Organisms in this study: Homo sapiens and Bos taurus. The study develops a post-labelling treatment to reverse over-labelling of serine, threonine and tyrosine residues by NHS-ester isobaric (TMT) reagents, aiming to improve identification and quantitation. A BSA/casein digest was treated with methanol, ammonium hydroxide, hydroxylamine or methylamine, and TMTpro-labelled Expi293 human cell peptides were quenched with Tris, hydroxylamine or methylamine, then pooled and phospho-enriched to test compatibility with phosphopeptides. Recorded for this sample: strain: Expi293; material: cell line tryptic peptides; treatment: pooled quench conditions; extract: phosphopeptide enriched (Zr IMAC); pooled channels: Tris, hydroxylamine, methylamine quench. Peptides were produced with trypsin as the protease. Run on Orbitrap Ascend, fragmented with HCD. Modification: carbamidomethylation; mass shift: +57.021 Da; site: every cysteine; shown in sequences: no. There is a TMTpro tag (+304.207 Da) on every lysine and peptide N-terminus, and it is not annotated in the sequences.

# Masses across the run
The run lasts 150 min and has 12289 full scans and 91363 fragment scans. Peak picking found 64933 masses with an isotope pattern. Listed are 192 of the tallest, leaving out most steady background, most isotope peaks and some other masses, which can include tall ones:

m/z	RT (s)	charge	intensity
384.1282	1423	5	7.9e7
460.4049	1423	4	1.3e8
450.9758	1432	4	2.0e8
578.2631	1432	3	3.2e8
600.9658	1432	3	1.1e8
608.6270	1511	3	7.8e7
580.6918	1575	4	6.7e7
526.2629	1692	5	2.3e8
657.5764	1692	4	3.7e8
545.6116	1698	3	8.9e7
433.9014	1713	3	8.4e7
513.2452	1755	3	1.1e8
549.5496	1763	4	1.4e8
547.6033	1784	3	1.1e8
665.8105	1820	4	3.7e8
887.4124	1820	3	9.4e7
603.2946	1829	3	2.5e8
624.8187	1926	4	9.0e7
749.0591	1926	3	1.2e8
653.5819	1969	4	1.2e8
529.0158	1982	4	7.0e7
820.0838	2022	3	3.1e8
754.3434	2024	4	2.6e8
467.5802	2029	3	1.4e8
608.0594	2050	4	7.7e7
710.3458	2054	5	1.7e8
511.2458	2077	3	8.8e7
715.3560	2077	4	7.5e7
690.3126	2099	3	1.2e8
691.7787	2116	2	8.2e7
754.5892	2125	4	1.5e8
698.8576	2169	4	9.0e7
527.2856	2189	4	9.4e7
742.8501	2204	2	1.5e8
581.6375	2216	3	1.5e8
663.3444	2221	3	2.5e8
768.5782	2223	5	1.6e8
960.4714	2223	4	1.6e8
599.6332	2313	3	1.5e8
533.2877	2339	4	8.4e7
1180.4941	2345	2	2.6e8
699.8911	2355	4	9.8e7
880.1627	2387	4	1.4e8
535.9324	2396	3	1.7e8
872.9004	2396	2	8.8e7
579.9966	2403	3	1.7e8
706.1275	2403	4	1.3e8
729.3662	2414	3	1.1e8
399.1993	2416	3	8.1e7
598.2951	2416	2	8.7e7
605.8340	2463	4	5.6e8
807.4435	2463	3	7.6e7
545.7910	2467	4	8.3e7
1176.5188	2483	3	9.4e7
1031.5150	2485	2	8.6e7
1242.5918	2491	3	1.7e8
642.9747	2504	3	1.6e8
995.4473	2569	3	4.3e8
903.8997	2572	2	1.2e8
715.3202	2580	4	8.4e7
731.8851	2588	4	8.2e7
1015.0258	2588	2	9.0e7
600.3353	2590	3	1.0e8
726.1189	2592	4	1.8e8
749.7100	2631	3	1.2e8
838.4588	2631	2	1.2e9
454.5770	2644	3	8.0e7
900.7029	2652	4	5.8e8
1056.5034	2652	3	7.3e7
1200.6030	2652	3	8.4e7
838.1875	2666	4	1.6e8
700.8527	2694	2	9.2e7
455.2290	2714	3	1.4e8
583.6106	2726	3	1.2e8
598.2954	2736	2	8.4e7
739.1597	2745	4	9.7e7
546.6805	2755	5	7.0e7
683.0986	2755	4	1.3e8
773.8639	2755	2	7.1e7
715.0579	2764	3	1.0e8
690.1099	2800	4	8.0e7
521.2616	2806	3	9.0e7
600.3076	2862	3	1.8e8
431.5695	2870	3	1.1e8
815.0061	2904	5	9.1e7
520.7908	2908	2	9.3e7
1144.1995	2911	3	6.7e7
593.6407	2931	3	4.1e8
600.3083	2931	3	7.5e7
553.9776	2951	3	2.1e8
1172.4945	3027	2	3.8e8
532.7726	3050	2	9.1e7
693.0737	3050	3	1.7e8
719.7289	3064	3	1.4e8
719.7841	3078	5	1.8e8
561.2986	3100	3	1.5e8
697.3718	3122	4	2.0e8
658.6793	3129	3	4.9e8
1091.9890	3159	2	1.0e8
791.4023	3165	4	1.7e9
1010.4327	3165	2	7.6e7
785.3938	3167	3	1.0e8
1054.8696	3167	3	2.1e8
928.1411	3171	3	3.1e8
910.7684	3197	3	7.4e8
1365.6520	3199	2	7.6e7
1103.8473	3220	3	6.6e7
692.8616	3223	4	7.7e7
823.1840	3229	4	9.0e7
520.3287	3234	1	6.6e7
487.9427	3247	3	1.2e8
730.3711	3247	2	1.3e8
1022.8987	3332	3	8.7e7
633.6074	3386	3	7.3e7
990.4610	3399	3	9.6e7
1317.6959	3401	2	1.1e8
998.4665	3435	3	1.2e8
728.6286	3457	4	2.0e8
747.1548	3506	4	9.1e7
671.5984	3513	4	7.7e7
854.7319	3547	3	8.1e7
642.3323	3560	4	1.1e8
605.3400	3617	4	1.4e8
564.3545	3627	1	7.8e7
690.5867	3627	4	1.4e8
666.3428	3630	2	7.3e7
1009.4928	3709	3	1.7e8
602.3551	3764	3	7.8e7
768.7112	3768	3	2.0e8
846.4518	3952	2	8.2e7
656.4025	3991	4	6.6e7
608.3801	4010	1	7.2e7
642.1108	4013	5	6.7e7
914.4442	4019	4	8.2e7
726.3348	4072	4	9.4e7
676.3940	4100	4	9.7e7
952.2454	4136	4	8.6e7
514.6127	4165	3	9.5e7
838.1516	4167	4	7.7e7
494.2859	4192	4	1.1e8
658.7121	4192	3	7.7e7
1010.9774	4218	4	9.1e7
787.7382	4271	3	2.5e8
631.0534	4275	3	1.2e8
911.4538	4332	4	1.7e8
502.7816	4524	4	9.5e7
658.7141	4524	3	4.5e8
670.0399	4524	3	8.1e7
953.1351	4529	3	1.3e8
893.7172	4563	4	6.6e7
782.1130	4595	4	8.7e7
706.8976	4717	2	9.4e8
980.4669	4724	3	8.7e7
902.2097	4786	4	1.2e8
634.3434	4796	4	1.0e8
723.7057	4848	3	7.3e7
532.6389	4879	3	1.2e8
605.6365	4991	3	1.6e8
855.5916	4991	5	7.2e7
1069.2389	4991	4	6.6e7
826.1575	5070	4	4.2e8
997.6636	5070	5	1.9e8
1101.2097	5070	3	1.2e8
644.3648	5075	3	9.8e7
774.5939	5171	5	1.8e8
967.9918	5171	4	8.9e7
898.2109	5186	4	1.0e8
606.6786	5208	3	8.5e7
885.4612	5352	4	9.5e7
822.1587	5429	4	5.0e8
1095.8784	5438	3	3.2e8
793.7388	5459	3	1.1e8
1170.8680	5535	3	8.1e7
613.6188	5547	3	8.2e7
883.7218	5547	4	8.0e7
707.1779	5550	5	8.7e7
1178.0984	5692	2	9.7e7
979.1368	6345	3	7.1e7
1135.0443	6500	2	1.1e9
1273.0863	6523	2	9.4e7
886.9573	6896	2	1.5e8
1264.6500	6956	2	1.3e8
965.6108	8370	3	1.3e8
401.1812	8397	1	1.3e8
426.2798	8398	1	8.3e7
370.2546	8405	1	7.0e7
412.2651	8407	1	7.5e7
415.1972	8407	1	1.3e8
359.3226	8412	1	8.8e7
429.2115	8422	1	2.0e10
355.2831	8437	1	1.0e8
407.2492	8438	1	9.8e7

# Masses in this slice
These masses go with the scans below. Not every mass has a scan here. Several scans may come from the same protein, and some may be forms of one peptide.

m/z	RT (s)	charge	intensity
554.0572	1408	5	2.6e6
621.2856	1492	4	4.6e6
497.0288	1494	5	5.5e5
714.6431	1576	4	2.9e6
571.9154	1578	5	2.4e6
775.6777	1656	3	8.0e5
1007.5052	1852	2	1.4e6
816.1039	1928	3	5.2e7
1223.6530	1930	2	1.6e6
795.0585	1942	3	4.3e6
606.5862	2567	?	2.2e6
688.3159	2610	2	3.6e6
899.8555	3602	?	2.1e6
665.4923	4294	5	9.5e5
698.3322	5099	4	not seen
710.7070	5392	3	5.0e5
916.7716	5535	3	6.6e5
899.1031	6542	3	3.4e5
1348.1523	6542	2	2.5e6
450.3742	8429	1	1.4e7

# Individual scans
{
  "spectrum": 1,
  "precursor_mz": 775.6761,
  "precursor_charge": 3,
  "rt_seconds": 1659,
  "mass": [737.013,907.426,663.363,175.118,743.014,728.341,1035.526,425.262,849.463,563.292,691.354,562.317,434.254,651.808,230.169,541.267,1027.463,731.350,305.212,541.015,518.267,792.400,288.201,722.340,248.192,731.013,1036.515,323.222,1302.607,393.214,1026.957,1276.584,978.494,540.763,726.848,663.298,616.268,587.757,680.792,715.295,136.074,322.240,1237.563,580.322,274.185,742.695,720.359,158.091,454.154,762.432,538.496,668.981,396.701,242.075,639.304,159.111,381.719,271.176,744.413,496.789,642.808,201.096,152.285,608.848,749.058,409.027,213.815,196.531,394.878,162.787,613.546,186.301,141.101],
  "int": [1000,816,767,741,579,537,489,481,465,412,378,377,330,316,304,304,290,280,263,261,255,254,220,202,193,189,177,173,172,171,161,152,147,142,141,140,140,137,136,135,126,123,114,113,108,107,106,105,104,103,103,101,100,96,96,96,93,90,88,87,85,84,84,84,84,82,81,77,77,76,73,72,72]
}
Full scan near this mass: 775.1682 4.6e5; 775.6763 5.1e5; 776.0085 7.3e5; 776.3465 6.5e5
Likeliest peptide: EEQTDT[Phospho]SDGESVTHHIR 0.55; alternatively EEQTDTS[Phospho]DGESVTHHIR 0.45
Assignments (best match): 158.091 = y1-17 | 175.118 = y1 | 271.176 = y2-17 | 288.201 = y2 | 305.212 = whole tag | 381.719 = y6^2 | 425.262 = y3 | 434.254 = b1 | 518.267 = y9^2 | 562.317 = y4 | 563.292 = b2 | 663.363 = y5 | 691.354 = b3 | 743.014 = p-98^3 | 762.432 = y6 | 792.400 = b4 | 849.463 = y7 | 907.426 = b5 | 1035.526 = y9

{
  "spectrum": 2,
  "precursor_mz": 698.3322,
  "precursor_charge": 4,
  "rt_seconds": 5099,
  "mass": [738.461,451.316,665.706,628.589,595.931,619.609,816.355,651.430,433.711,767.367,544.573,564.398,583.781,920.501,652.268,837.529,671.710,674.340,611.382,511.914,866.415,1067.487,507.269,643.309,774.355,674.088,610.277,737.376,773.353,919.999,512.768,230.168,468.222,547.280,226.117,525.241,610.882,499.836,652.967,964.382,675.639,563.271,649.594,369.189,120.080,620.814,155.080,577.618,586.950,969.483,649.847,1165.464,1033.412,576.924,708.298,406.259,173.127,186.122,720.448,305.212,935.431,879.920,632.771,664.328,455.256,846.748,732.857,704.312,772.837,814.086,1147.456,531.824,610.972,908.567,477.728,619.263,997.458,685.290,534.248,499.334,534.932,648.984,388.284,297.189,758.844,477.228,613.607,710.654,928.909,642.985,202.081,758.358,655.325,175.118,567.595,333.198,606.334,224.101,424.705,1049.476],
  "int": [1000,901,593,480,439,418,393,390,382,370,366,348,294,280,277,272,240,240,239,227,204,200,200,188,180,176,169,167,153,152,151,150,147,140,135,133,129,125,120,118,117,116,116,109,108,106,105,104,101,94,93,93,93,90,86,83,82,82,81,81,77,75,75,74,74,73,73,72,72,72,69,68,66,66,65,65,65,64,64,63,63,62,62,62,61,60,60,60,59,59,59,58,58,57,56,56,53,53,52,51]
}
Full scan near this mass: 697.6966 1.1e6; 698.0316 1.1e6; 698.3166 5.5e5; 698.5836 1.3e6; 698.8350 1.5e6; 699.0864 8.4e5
Likeliest peptide: QM[Oxidation]TRPRCGVTDTNSYAAWAER 0.90
Assignments: 175.118 = y1 | 305.212 = whole tag | 424.705 = y7-18^2 | 433.711 = y7^2 | 468.222 = y8-18^2 | 477.228 = y8^2 | 477.728 = y8^2 iso1 | 525.241 = y9-18^2 | 534.248 = y9^2 | 563.271 = b2-17 | 619.609 = y16^3 | 664.328 = b3-17 | 866.415 = y7 | 928.909 = y16^2 | 935.431 = y8-18 | 1049.476 = y9-18 | 1067.487 = y9

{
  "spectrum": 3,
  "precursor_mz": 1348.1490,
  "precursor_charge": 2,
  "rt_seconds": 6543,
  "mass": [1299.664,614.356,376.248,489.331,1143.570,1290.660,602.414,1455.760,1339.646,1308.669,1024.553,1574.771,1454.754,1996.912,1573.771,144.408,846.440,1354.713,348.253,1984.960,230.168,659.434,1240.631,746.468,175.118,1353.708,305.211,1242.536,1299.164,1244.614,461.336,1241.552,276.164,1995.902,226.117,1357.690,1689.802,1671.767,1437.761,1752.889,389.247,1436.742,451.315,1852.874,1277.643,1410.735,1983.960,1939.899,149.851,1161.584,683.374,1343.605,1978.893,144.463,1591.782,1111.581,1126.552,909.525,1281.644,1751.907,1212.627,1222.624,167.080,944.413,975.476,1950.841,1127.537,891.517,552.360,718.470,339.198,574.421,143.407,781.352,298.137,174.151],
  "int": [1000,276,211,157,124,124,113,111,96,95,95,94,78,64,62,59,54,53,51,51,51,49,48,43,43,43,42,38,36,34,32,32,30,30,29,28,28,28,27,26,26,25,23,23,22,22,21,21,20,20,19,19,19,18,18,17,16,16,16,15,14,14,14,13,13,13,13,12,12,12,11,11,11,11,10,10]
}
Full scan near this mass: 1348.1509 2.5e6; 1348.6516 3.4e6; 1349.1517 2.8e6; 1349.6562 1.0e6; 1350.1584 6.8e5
Likeliest peptide: AILGSYDSELTPAEYS[Phospho]PQLTR 0.99
Assignments: 175.118 = y1 | 226.117 = internal PQ | 276.164 = y2 | 298.137 = internal PAE | 305.211 = whole tag | 339.198 = internal PQL | 348.253 = a1 | 376.248 = b1 | 389.247 = y3 | 461.336 = a2 | 489.331 = b2 | 574.421 = a3 | 602.414 = b3 | 614.356 = y5 | 659.434 = b4 | 683.374 = y6-98 | 718.470 = a5 | 746.468 = b5 | 781.352 = y6 | 846.440 = y7-98 | 891.517 = b6-18 | 909.525 = b6 | 944.413 = y7 | 975.476 = y8-98 | 1024.553 = b7 | 1111.581 = b8 | 1143.570 = y10-98 | 1212.627 = a9 | 1222.624 = b9-18 | 1240.631 = b9 | 1241.552 = y10 | 1244.614 = y11-98 | 1299.164 = p-98^2 | 1339.646 = p-17^2 | 1353.708 = b10 | 1354.713 = b10 iso1 | 1357.690 = y12-98 | 1436.742 = b11-18 | 1454.754 = b11 | 1455.760 = b11 iso1 | 1573.771 = y14-98 | 1574.771 = y14-98 iso1 | 1983.960 = b16-98 | 1995.902 = y18-98 | 1996.912 = y18-98 iso1

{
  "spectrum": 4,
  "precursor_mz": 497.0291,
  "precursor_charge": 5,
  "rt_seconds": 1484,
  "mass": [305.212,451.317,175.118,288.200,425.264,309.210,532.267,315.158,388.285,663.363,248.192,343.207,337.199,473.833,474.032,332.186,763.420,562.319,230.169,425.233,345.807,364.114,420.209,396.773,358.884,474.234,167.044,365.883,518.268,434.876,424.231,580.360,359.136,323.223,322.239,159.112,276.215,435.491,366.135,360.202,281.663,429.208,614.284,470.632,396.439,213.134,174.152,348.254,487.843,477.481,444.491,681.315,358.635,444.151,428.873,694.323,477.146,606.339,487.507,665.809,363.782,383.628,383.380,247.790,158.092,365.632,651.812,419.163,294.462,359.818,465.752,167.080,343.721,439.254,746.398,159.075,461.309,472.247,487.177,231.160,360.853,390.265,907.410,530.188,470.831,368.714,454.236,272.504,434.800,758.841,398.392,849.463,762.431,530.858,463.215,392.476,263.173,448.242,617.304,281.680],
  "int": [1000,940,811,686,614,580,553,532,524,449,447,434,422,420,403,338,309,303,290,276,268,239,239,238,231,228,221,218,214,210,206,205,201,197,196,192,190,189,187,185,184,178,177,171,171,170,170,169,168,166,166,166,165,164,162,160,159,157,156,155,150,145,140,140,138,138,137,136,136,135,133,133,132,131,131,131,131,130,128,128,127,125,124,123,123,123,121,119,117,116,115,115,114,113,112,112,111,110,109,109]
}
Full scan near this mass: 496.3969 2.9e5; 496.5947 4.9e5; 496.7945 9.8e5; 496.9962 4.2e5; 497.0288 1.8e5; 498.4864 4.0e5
Likeliest peptide: REEQTDT[Phospho]SDGESVTHHIR 0.50; alternatively REEQTDTS[Phospho]DGESVTHHIR 0.35; alternatively REEQT[Phospho]DTSDGESVTHHIR 0.10
Assignments (best match): 158.092 = y1-17 | 175.118 = y1 | 213.134 = y3^2 | 231.160 = b1^2 | 281.663 = y4^2 | 288.200 = y2 | 305.212 = whole tag | 332.186 = y5^2 | 360.202 = b3^2 | 424.231 = b4^2 | 425.233 = y7^2 | 425.264 = y3 | 461.309 = b1 | 465.752 = b5-18^2 | 518.268 = y9^2 | 532.267 = b6^2 | 562.319 = y4 | 617.304 = b8-98^2 | 663.363 = y5 | 762.431 = y6 | 849.463 = y7

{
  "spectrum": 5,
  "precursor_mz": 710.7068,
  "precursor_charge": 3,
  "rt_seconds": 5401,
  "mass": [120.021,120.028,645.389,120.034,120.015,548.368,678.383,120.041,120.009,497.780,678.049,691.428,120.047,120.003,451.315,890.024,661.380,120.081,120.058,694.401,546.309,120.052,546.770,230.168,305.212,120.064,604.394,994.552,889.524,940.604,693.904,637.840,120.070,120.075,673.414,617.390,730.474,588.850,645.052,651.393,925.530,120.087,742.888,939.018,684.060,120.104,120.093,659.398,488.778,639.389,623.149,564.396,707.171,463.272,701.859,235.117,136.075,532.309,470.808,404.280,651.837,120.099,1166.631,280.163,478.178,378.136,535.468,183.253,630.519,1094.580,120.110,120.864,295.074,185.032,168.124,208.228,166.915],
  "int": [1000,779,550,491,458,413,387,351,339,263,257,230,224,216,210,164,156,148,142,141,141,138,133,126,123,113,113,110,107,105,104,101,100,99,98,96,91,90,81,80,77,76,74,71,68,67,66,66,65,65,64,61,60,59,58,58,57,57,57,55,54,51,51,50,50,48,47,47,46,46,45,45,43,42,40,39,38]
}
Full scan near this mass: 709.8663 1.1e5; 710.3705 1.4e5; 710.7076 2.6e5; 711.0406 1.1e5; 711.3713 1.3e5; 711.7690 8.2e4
Likeliest peptide: VSLSPHS[Phospho]PLLS[Phospho]PK 0.99
Assignments: 305.212 = whole tag | 378.136 = internal S[Phospho]PL | 404.280 = b1 | 451.315 = y1 | 463.272 = b6^2 | 470.808 = y6-98^2 | 497.780 = b7-98^2 | 546.309 = b8-98^2 | 546.770 = b7^2 | 548.368 = y2 | 604.394 = b3 | 617.390 = y3-98 | 651.837 = b9^2 | 673.414 = b4-18 | 678.049 = p-98^3 | 678.383 = p-98^3 iso1 | 691.428 = b4 | 730.474 = y4-98 | 742.888 = b11-98^2 | 925.530 = b6 | 940.604 = y6-98 | 994.552 = b7-98

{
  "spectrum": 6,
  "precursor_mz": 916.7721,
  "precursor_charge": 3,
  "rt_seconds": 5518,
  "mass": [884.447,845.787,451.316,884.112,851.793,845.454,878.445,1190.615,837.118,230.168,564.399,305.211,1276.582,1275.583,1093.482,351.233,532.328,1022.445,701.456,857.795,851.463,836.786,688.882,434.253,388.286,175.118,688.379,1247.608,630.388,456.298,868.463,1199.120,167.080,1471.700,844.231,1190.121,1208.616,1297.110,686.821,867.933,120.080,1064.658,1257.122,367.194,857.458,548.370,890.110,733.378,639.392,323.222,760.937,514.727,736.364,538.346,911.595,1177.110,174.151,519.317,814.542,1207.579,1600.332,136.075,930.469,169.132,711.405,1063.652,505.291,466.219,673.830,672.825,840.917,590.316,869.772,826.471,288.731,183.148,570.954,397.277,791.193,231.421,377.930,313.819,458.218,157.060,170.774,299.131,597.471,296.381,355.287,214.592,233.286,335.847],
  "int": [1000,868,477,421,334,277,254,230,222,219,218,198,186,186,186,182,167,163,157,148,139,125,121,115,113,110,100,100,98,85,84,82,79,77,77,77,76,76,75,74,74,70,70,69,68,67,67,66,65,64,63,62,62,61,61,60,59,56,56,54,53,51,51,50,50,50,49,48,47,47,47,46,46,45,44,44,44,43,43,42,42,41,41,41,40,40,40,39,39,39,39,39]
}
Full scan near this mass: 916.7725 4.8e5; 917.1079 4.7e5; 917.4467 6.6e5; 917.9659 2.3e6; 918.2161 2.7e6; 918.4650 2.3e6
Likeliest peptide: EAGNGCEAIS[Phospho]PVTS[Phospho]PLHLK 0.90; alternatively EAGNGCEAIS[Phospho]PVT[Phospho]SPLHLK 0.10
Assignments (best match): 305.211 = whole tag | 351.233 = y3^2 | 434.253 = b1 | 451.316 = y1 | 456.298 = y5^2 | 505.291 = b2 | 564.399 = y2 | 590.316 = y7^2 | 639.392 = y9-98^2 | 688.379 = y9^2 | 688.882 = y9^2 iso1 | 701.456 = y3 | 733.378 = b5 | 814.542 = y4 | 884.112 = p-98^3 | 884.447 = p-98^3 iso1 | 911.595 = y5 | 1022.445 = b7 | 1093.482 = b8 | 1275.583 = b10-98 | 1276.582 = b10-98 iso1 | 1471.700 = b12-98

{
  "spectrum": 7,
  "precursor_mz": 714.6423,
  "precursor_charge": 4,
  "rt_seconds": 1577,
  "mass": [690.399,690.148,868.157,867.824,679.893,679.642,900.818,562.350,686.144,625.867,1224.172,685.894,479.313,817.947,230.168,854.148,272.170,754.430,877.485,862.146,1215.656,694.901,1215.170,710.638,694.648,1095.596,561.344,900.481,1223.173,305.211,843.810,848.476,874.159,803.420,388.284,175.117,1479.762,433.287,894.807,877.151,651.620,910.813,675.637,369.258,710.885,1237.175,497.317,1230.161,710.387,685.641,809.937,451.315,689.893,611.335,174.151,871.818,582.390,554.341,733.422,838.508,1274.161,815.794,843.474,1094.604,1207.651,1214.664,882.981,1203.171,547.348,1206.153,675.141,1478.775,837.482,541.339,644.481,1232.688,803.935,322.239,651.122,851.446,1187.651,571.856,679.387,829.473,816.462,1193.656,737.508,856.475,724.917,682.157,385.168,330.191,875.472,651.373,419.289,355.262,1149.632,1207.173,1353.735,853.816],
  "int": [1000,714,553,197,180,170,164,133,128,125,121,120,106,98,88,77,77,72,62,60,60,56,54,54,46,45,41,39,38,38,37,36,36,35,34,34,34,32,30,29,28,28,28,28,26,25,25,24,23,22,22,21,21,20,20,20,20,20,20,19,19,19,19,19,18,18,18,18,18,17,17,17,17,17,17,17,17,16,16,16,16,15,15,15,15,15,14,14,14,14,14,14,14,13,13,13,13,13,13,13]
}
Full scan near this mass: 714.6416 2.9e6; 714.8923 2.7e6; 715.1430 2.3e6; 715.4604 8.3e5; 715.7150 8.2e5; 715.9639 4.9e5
Likeliest peptide: KQQQEPTGEPS[Phospho]PKRPR 0.99
Assignments: 175.117 = y1 | 272.170 = y2 | 305.211 = whole tag | 369.258 = b1^2 | 385.168 = internal EPTG | 433.287 = b2^2 | 479.313 = y5^2 | 497.317 = b3^2 | 561.344 = b4^2 | 562.350 = y7-98^2 | 611.335 = y7^2 | 625.867 = b5^2 | 690.148 = p-98^4 | 690.399 = p-98^4 iso1 | 710.387 = p-17^4 | 710.638 = p-17^4 iso1 | 710.885 = p-17^4 iso2 | 724.917 = b7^2 | 737.508 = b1 | 754.430 = y11-98^2 | 803.420 = y11^2 | 817.947 = b9^2 | 882.981 = y13-98^2

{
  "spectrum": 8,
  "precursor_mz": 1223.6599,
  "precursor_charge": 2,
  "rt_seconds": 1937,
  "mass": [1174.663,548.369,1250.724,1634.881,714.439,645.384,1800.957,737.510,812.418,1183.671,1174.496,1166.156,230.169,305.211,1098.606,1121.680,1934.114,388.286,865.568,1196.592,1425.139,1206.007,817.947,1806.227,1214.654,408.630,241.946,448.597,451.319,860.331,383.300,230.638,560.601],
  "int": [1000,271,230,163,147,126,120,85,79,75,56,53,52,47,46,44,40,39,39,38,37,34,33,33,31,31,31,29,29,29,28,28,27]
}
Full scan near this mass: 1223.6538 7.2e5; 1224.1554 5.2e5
Likeliest peptide: KQQQEPTGEPS[Phospho]PK 0.99
Assignments: 305.211 = whole tag | 451.319 = y1 | 548.369 = y2 | 714.439 = y4-98 | 737.510 = b1 | 812.418 = y4 | 817.947 = b9^2 | 865.568 = b2 | 1098.606 = y8-98 | 1121.680 = b4 | 1174.663 = p-98^2 | 1214.654 = p-18^2 | 1250.724 = b5 | 1634.881 = b9 | 1800.957 = b11-98

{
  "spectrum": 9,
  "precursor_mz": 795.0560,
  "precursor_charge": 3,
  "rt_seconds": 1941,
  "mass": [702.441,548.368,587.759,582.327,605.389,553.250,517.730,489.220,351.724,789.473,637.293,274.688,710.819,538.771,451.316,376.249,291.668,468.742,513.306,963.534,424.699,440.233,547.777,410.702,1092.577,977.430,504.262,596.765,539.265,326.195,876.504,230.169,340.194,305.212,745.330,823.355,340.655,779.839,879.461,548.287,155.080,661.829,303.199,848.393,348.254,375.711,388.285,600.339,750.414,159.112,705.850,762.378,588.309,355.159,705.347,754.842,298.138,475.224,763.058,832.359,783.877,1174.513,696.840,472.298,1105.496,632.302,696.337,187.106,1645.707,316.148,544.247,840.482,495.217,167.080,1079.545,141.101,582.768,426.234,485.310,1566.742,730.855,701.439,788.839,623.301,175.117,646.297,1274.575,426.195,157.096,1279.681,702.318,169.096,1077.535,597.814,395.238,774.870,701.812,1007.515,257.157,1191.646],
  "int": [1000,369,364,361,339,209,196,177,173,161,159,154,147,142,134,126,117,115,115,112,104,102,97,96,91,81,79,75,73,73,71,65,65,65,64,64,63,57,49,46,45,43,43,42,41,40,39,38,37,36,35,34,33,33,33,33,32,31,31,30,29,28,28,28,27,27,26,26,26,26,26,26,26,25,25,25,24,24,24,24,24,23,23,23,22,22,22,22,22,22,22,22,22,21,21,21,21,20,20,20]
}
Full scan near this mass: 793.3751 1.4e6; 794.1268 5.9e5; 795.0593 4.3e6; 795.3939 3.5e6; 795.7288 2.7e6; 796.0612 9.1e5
Likeliest peptide: AHS[Phospho]PAEGASVESSSPGPK 0.99
Assignments: 141.101 = internal PA-28 | 155.080 = internal PG | 159.112 = internal SV-28 | 169.096 = internal PA | 187.106 = internal SV | 257.157 = b2^2 | 274.688 = y2^2 | 291.668 = b3-98^2 | 298.138 = internal PAE | 303.199 = y3^2 | 305.212 = whole tag | 316.148 = internal SVE | 340.194 = b4-98^2 | 340.655 = b3^2 | 348.254 = a1 | 351.724 = y4^2 | 355.159 = internal PAEG | 375.711 = b5-98^2 | 376.249 = b1 | 395.238 = y5^2 | 424.699 = b5^2 | 426.195 = internal PAEGA | 440.233 = b6-98^2 | 451.316 = y1 | 468.742 = b7-98^2 | 485.310 = a2 | 489.220 = b6^2 | 504.262 = b8-98^2 | 513.306 = b2 | 517.730 = b7^2 | 544.247 = b8-18^2 | 547.777 = b9-98^2 | 548.368 = y2 | 553.250 = b8^2 | 582.327 = b3-98 | 587.759 = b9-18^2 | 596.765 = b9^2 | 605.389 = y3 | 637.293 = b10-18^2 | 646.297 = b10^2 | 661.829 = b11-98^2 | 701.812 = b11-18^2 | 702.318 = b11-18^2 iso1 | 702.441 = y4 | 705.347 = b12-98^2 | 705.850 = b12-98^2 iso1 | 710.819 = b11^2 | 745.330 = b12-18^2 | 750.414 = b5-98 | 788.839 = b13-18^2 | 789.473 = y5 | 832.359 = b14-18^2 | 848.393 = b5 | 876.504 = y6 | 879.461 = b6-98 | 963.534 = y7 | 977.430 = b6 | 1007.515 = b8-98 | 1092.577 = y8 | 1105.496 = b8 | 1174.513 = b9-18 | 1191.646 = y9

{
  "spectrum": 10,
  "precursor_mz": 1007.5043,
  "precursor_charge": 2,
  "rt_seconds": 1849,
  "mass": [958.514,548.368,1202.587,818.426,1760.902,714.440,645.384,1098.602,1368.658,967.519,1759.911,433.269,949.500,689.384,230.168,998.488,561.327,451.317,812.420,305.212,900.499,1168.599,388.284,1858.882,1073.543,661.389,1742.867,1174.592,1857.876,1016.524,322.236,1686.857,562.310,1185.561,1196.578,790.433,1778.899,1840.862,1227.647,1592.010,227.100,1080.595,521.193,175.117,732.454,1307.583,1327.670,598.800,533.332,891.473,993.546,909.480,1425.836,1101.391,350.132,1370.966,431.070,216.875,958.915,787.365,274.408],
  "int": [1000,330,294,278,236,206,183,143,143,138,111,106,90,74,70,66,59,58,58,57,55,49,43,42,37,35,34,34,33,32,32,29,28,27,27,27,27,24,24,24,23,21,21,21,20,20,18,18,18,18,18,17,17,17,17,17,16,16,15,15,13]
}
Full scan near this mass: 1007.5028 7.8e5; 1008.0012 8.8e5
Relative to scan 8, this peptide measures about 432.31 Da lighter. The peaks in common include that scan's y1, y2 and y4. Shifted by that mass: scan 8's b4 to 689.384 (b3 here), b5 to 818.426 (b4 here), b9 to 1202.587 (b8 here).
Likeliest peptide: QQQEPTGEPS[Phospho]PK 0.99
Assignments: 227.100 = internal EP | 305.212 = whole tag | 433.269 = b1 | 451.317 = y1 | 533.332 = a2 | 548.368 = y2 | 561.327 = b2 | 661.389 = a3 | 689.384 = b3 | 714.440 = y4-98 | 790.433 = a4 | 812.420 = y4 | 818.426 = b4 | 900.499 = y6-98 | 958.514 = p-98^2 | 998.488 = y6 | 1016.524 = b6 | 1073.543 = b7 | 1098.602 = y8-98 | 1174.592 = a8 | 1185.561 = b8-17 | 1196.578 = y8 | 1202.587 = b8 | 1227.647 = y9-98 | 1368.658 = b10-98

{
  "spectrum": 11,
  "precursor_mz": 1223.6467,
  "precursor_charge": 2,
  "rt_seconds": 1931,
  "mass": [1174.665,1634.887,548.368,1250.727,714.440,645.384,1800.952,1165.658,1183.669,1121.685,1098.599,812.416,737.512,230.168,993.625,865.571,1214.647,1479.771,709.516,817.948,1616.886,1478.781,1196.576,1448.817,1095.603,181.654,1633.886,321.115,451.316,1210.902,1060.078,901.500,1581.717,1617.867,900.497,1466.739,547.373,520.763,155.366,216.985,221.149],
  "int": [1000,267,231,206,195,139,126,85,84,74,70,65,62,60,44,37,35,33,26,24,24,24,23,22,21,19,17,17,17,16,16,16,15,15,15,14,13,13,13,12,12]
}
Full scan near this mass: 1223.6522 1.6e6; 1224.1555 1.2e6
Same precursor as scan 8 and at about the same time. Shared peaks include scan 8's b2, b4, b5, b9, b9^2, y1, y2 and y4.
Likeliest peptide: KQQQEPTGEPS[Phospho]PK 0.99
Assignments: 451.316 = y1 | 548.368 = y2 | 709.516 = a1 | 714.440 = y4-98 | 737.512 = b1 | 812.416 = y4 | 817.948 = b9^2 | 865.571 = b2 | 900.497 = y6-98 | 901.500 = y6-98 iso1 | 993.625 = b3 | 1098.599 = y8-98 | 1121.685 = b4 | 1174.665 = p-98^2 | 1196.576 = y8 | 1214.647 = p-18^2 | 1250.727 = b5 | 1448.817 = b7 | 1616.886 = b9-18 | 1617.867 = b9-17 | 1634.887 = b9 | 1800.952 = b11-98

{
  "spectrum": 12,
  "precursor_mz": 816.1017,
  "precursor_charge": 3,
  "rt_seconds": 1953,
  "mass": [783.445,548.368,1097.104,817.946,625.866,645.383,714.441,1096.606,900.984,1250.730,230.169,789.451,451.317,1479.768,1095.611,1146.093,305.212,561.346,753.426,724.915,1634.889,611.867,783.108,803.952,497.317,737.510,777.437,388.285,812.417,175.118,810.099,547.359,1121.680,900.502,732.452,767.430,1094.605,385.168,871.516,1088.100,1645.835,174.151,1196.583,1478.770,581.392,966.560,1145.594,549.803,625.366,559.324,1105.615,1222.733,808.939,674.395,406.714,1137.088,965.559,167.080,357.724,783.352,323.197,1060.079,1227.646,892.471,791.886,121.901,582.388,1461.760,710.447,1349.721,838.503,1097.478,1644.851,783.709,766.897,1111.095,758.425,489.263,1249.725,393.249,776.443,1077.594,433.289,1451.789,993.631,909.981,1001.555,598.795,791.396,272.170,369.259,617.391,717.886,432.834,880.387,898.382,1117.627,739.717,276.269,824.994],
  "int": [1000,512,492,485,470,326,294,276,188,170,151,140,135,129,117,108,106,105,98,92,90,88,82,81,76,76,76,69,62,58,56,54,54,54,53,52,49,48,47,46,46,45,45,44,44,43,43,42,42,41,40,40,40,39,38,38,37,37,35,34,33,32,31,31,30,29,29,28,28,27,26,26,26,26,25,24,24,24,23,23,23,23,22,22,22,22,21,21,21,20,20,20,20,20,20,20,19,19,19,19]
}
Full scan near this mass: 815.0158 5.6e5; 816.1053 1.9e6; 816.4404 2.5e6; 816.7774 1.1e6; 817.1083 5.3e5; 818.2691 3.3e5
Same neutral mass as scan 11, in a different charge state and at about the same time. Shared peaks include scan 11's b4, b5, b9, b9^2, y1, y2, y4 and y8.
Likeliest peptide: KQQQEPTGEPS[Phospho]PK 0.99
Assignments: 305.212 = whole tag | 357.724 = y4-98^2 | 369.259 = b1^2 | 385.168 = internal EPTG | 406.714 = y4^2 | 433.289 = b2^2 | 451.317 = y1 | 497.317 = b3^2 | 548.368 = y2 | 549.803 = y8-98^2 | 561.346 = b4^2 | 598.795 = y8^2 | 617.391 = y3-98 | 625.866 = b5^2 | 674.395 = b6^2 | 714.441 = y4-98 | 724.915 = b7^2 | 737.510 = b1 | 753.426 = b8^2 | 783.445 = p-98^3 | 808.939 = b9-18^2 | 810.099 = p-18^3 | 812.417 = y4 | 817.946 = b9^2 | 900.502 = y6-98 | 900.984 = b11-98^2 | 993.631 = b3 | 1001.555 = y7-98 | 1121.680 = b4 | 1196.583 = y8 | 1222.733 = a5 | 1227.646 = y9-98 | 1250.730 = b5 | 1634.889 = b9

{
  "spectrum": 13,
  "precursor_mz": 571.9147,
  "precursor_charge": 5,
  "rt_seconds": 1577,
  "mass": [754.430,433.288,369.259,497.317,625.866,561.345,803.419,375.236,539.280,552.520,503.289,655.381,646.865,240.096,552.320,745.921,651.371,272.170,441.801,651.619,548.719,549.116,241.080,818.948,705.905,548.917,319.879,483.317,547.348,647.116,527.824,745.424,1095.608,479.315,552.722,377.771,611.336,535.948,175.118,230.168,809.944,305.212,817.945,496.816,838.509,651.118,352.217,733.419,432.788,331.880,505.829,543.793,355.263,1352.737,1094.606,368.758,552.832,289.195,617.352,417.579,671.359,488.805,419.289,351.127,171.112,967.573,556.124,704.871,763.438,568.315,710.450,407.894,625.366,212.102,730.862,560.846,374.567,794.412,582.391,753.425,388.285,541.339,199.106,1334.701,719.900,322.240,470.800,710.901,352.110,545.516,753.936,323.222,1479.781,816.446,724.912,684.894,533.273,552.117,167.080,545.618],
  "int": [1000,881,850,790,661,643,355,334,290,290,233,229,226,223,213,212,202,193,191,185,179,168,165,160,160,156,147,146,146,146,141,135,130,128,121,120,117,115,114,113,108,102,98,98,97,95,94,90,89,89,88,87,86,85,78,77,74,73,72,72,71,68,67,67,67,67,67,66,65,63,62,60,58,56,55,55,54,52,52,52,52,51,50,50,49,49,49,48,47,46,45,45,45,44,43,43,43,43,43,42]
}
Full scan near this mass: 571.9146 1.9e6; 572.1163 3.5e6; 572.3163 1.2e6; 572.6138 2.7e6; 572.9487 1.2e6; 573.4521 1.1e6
The same neutral mass as scan 7, at another charge and at about the same time. Recurring here: that scan's b5^2, b7^2, b9^2, y1, y2, y5^2, y7^2 and y11^2.
Likeliest peptide: KQQQEPTGEPS[Phospho]PKRPR 0.99
Assignments: 171.112 = internal PT-28 | 175.118 = y1 | 199.106 = internal PT | 272.170 = y2 | 305.212 = whole tag | 319.879 = y5^3 | 369.259 = b1^2 | 407.894 = y7^3 | 433.288 = b2^2 | 470.800 = y5-17^2 | 479.315 = y5^2 | 488.805 = b3-17^2 | 497.317 = b3^2 | 535.948 = y11^3 | 552.320 = p-98^5 | 552.520 = p-98^5 iso1 | 552.722 = p-98^5 iso2 | 552.832 = b4-17^2 | 561.345 = b4^2 | 568.315 = p-18^5 | 611.336 = y7^2 | 617.352 = b5-17^2 | 625.866 = b5^2 | 655.381 = y9-98^2 | 705.905 = y10-98^2 | 724.912 = b7^2 | 753.425 = b8^2 | 754.430 = y11-98^2 | 794.412 = y11-18^2 | 803.419 = y11^2 | 817.945 = b9^2 | 818.948 = y12-98^2

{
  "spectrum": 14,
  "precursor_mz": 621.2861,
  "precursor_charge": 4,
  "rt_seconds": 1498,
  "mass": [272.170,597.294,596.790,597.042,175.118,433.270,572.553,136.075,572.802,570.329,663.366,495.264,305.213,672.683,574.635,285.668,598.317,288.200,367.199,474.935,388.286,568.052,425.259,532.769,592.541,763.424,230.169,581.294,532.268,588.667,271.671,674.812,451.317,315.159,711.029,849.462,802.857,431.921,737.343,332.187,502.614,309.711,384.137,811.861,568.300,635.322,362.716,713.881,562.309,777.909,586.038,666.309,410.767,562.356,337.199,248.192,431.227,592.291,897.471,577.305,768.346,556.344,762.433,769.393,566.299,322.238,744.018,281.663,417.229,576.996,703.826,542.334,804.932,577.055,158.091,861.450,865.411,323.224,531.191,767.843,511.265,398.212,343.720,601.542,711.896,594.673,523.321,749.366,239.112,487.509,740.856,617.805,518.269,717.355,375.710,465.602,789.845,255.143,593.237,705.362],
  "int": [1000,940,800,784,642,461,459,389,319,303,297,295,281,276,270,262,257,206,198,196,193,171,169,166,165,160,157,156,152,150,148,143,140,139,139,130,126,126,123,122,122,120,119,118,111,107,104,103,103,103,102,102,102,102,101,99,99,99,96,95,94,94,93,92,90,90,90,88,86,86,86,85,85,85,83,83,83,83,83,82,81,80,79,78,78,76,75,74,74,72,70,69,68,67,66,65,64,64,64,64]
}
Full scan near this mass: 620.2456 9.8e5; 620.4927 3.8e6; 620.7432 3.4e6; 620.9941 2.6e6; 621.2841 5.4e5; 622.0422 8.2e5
Likeliest peptide: REEQTDTS[Phospho]DGESVTHHIR with an M+1 precursor 0.50; alternatively REEQTDT[Phospho]SDGESVTHHIR with an M+1 precursor 0.35
Assignments (best match): 158.091 = y1-17 | 175.118 = y1 | 281.663 = y4^2 | 288.200 = y2 | 305.213 = whole tag | 332.187 = y5^2 | 425.259 = y3 | 518.269 = y9^2 | 532.268 = b6^2 | 532.769 = b6^2 iso1 | 562.356 = a2 | 663.366 = y5 | 674.812 = b9-98^2 | 762.433 = y6 | 767.843 = b11-98^2 | 768.346 = b11-98^2 iso1 | 849.462 = y7

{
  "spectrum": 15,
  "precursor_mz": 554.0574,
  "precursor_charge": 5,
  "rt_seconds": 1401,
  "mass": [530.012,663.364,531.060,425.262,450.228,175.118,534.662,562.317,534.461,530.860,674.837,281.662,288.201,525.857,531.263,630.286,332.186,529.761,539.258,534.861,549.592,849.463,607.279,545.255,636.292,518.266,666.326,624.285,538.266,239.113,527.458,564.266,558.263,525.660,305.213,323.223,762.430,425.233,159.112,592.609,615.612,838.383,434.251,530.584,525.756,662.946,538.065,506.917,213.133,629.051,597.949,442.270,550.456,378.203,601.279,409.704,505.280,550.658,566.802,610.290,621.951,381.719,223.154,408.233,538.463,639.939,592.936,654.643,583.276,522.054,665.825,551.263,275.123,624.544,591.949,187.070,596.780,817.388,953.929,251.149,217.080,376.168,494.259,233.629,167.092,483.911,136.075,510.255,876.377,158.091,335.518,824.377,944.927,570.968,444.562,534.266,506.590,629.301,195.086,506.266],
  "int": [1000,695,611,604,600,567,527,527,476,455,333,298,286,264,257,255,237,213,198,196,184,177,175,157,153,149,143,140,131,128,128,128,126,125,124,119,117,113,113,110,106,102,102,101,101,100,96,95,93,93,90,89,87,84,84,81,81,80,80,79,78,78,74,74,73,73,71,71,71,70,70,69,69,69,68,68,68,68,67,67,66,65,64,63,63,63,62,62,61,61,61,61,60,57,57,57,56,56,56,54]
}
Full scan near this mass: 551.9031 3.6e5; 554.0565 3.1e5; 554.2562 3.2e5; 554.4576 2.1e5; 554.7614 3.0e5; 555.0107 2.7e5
Likeliest peptide: ERREEQTDTS[Phospho]DGESVTHHIR 0.80; alternatively ERREEQTDT[Phospho]SDGESVTHHIR 0.15
Assignments (best match): 158.091 = y1-17 | 175.118 = y1 | 187.070 = internal GE | 213.133 = y3^2 | 217.080 = internal TD | 223.154 = internal HI-28 | 239.113 = internal TH | 251.149 = internal HI | 275.123 = internal HH | 281.662 = y4^2 | 288.201 = y2 | 305.213 = whole tag | 332.186 = y5^2 | 335.518 = b5^3 | 376.168 = internal THH | 378.203 = b6^3 | 381.719 = y6^2 | 408.233 = y3-17 | 425.233 = y7^2 | 425.262 = y3 | 434.251 = b1 | 450.228 = b8^3 | 483.911 = b9^3 | 494.259 = b5-17^2 | 518.266 = y9^2 | 534.461 = p-98^5 | 534.662 = p-98^5 iso1 | 534.861 = p-98^5 iso2 | 550.456 = p-18^5 | 550.658 = p-17^5 | 562.317 = y4 | 566.802 = b6^2 | 610.290 = y11-98^2 | 639.939 = b13^3 | 663.364 = y5 | 666.326 = b8-17^2 | 674.837 = b8^2 | 762.430 = y6 | 817.388 = b11-98^2 | 849.463 = y7 | 953.929 = b14-98^2

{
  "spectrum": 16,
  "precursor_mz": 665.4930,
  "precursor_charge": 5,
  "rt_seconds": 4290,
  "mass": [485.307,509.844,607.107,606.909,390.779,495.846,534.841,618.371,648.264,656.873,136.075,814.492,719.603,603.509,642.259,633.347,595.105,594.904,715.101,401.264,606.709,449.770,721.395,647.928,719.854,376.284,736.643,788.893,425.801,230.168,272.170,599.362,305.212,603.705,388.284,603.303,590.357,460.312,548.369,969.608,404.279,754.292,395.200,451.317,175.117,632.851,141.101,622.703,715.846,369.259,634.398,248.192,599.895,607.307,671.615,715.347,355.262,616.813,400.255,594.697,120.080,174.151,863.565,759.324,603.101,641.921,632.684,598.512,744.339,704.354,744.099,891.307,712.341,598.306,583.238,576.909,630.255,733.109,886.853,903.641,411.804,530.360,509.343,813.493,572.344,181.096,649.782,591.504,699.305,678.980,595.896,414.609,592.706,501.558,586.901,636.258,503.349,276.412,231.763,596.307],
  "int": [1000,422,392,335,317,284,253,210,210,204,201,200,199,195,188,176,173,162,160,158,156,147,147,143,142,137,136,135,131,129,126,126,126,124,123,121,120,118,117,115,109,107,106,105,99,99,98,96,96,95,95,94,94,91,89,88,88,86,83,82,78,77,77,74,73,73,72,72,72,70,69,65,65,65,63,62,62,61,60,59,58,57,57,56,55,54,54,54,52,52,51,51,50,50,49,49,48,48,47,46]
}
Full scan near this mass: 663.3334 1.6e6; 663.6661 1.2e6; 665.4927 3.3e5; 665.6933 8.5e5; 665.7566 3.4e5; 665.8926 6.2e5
Likeliest peptide: unidentified

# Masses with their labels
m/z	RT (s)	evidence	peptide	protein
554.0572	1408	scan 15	ERREEQTDTS[Phospho]DGESVTHHIR (site uncertain)	GNL1
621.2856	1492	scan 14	REEQTDTS[Phospho]DGESVTHHIR with an M+1 precursor (site uncertain)	GNL1
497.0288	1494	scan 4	REEQTDT[Phospho]SDGESVTHHIR (site uncertain)	GNL1
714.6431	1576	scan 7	KQQQEPTGEPS[Phospho]PKRPR	HMGA2
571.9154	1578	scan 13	KQQQEPTGEPS[Phospho]PKRPR	HMGA2
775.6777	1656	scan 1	EEQTDT[Phospho]SDGESVTHHIR (site uncertain)	GNL1
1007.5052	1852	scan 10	QQQEPTGEPS[Phospho]PK	HMGA2
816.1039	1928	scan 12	KQQQEPTGEPS[Phospho]PK	HMGA2
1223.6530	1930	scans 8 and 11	KQQQEPTGEPS[Phospho]PK	HMGA2
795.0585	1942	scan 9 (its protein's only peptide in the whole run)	AHS[Phospho]PAEGASVESSSPGPK	FLCN (rests on one peptide)
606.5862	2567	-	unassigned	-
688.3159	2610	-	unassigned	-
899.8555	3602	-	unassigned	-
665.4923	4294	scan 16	unassigned	-
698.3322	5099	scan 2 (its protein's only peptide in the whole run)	QM[Oxidation]TRPRCGVTDTNSYAAWAER	MMP28 (rests on one peptide)
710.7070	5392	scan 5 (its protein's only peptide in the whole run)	VSLSPHS[Phospho]PLLS[Phospho]PK	NACAD (rests on one peptide)
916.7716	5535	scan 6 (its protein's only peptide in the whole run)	EAGNGCEAIS[Phospho]PVTS[Phospho]PLHLK (site uncertain)	PCDH19 (rests on one peptide)
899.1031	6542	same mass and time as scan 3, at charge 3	AILGSYDSELTPAEYS[Phospho]PQLTR	MAD1L1
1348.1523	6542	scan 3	AILGSYDSELTPAEYS[Phospho]PQLTR	MAD1L1
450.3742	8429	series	probably a PEG-type polymer or detergent, in a series with steps of C2H4O	-

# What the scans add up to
- Scans 1, 4, 14 and 15: 3 peptides of Guanine nucleotide-binding protein-like 1 (GNL1, P36915). These scans cover residues 42-61 of its 607 residues.
- Scans 7, 8, 10, 11, 12 and 13: 3 peptides of High mobility group protein HMGI-C (HMGA2, P52926). These scans cover residues 34-49 of its 109 residues.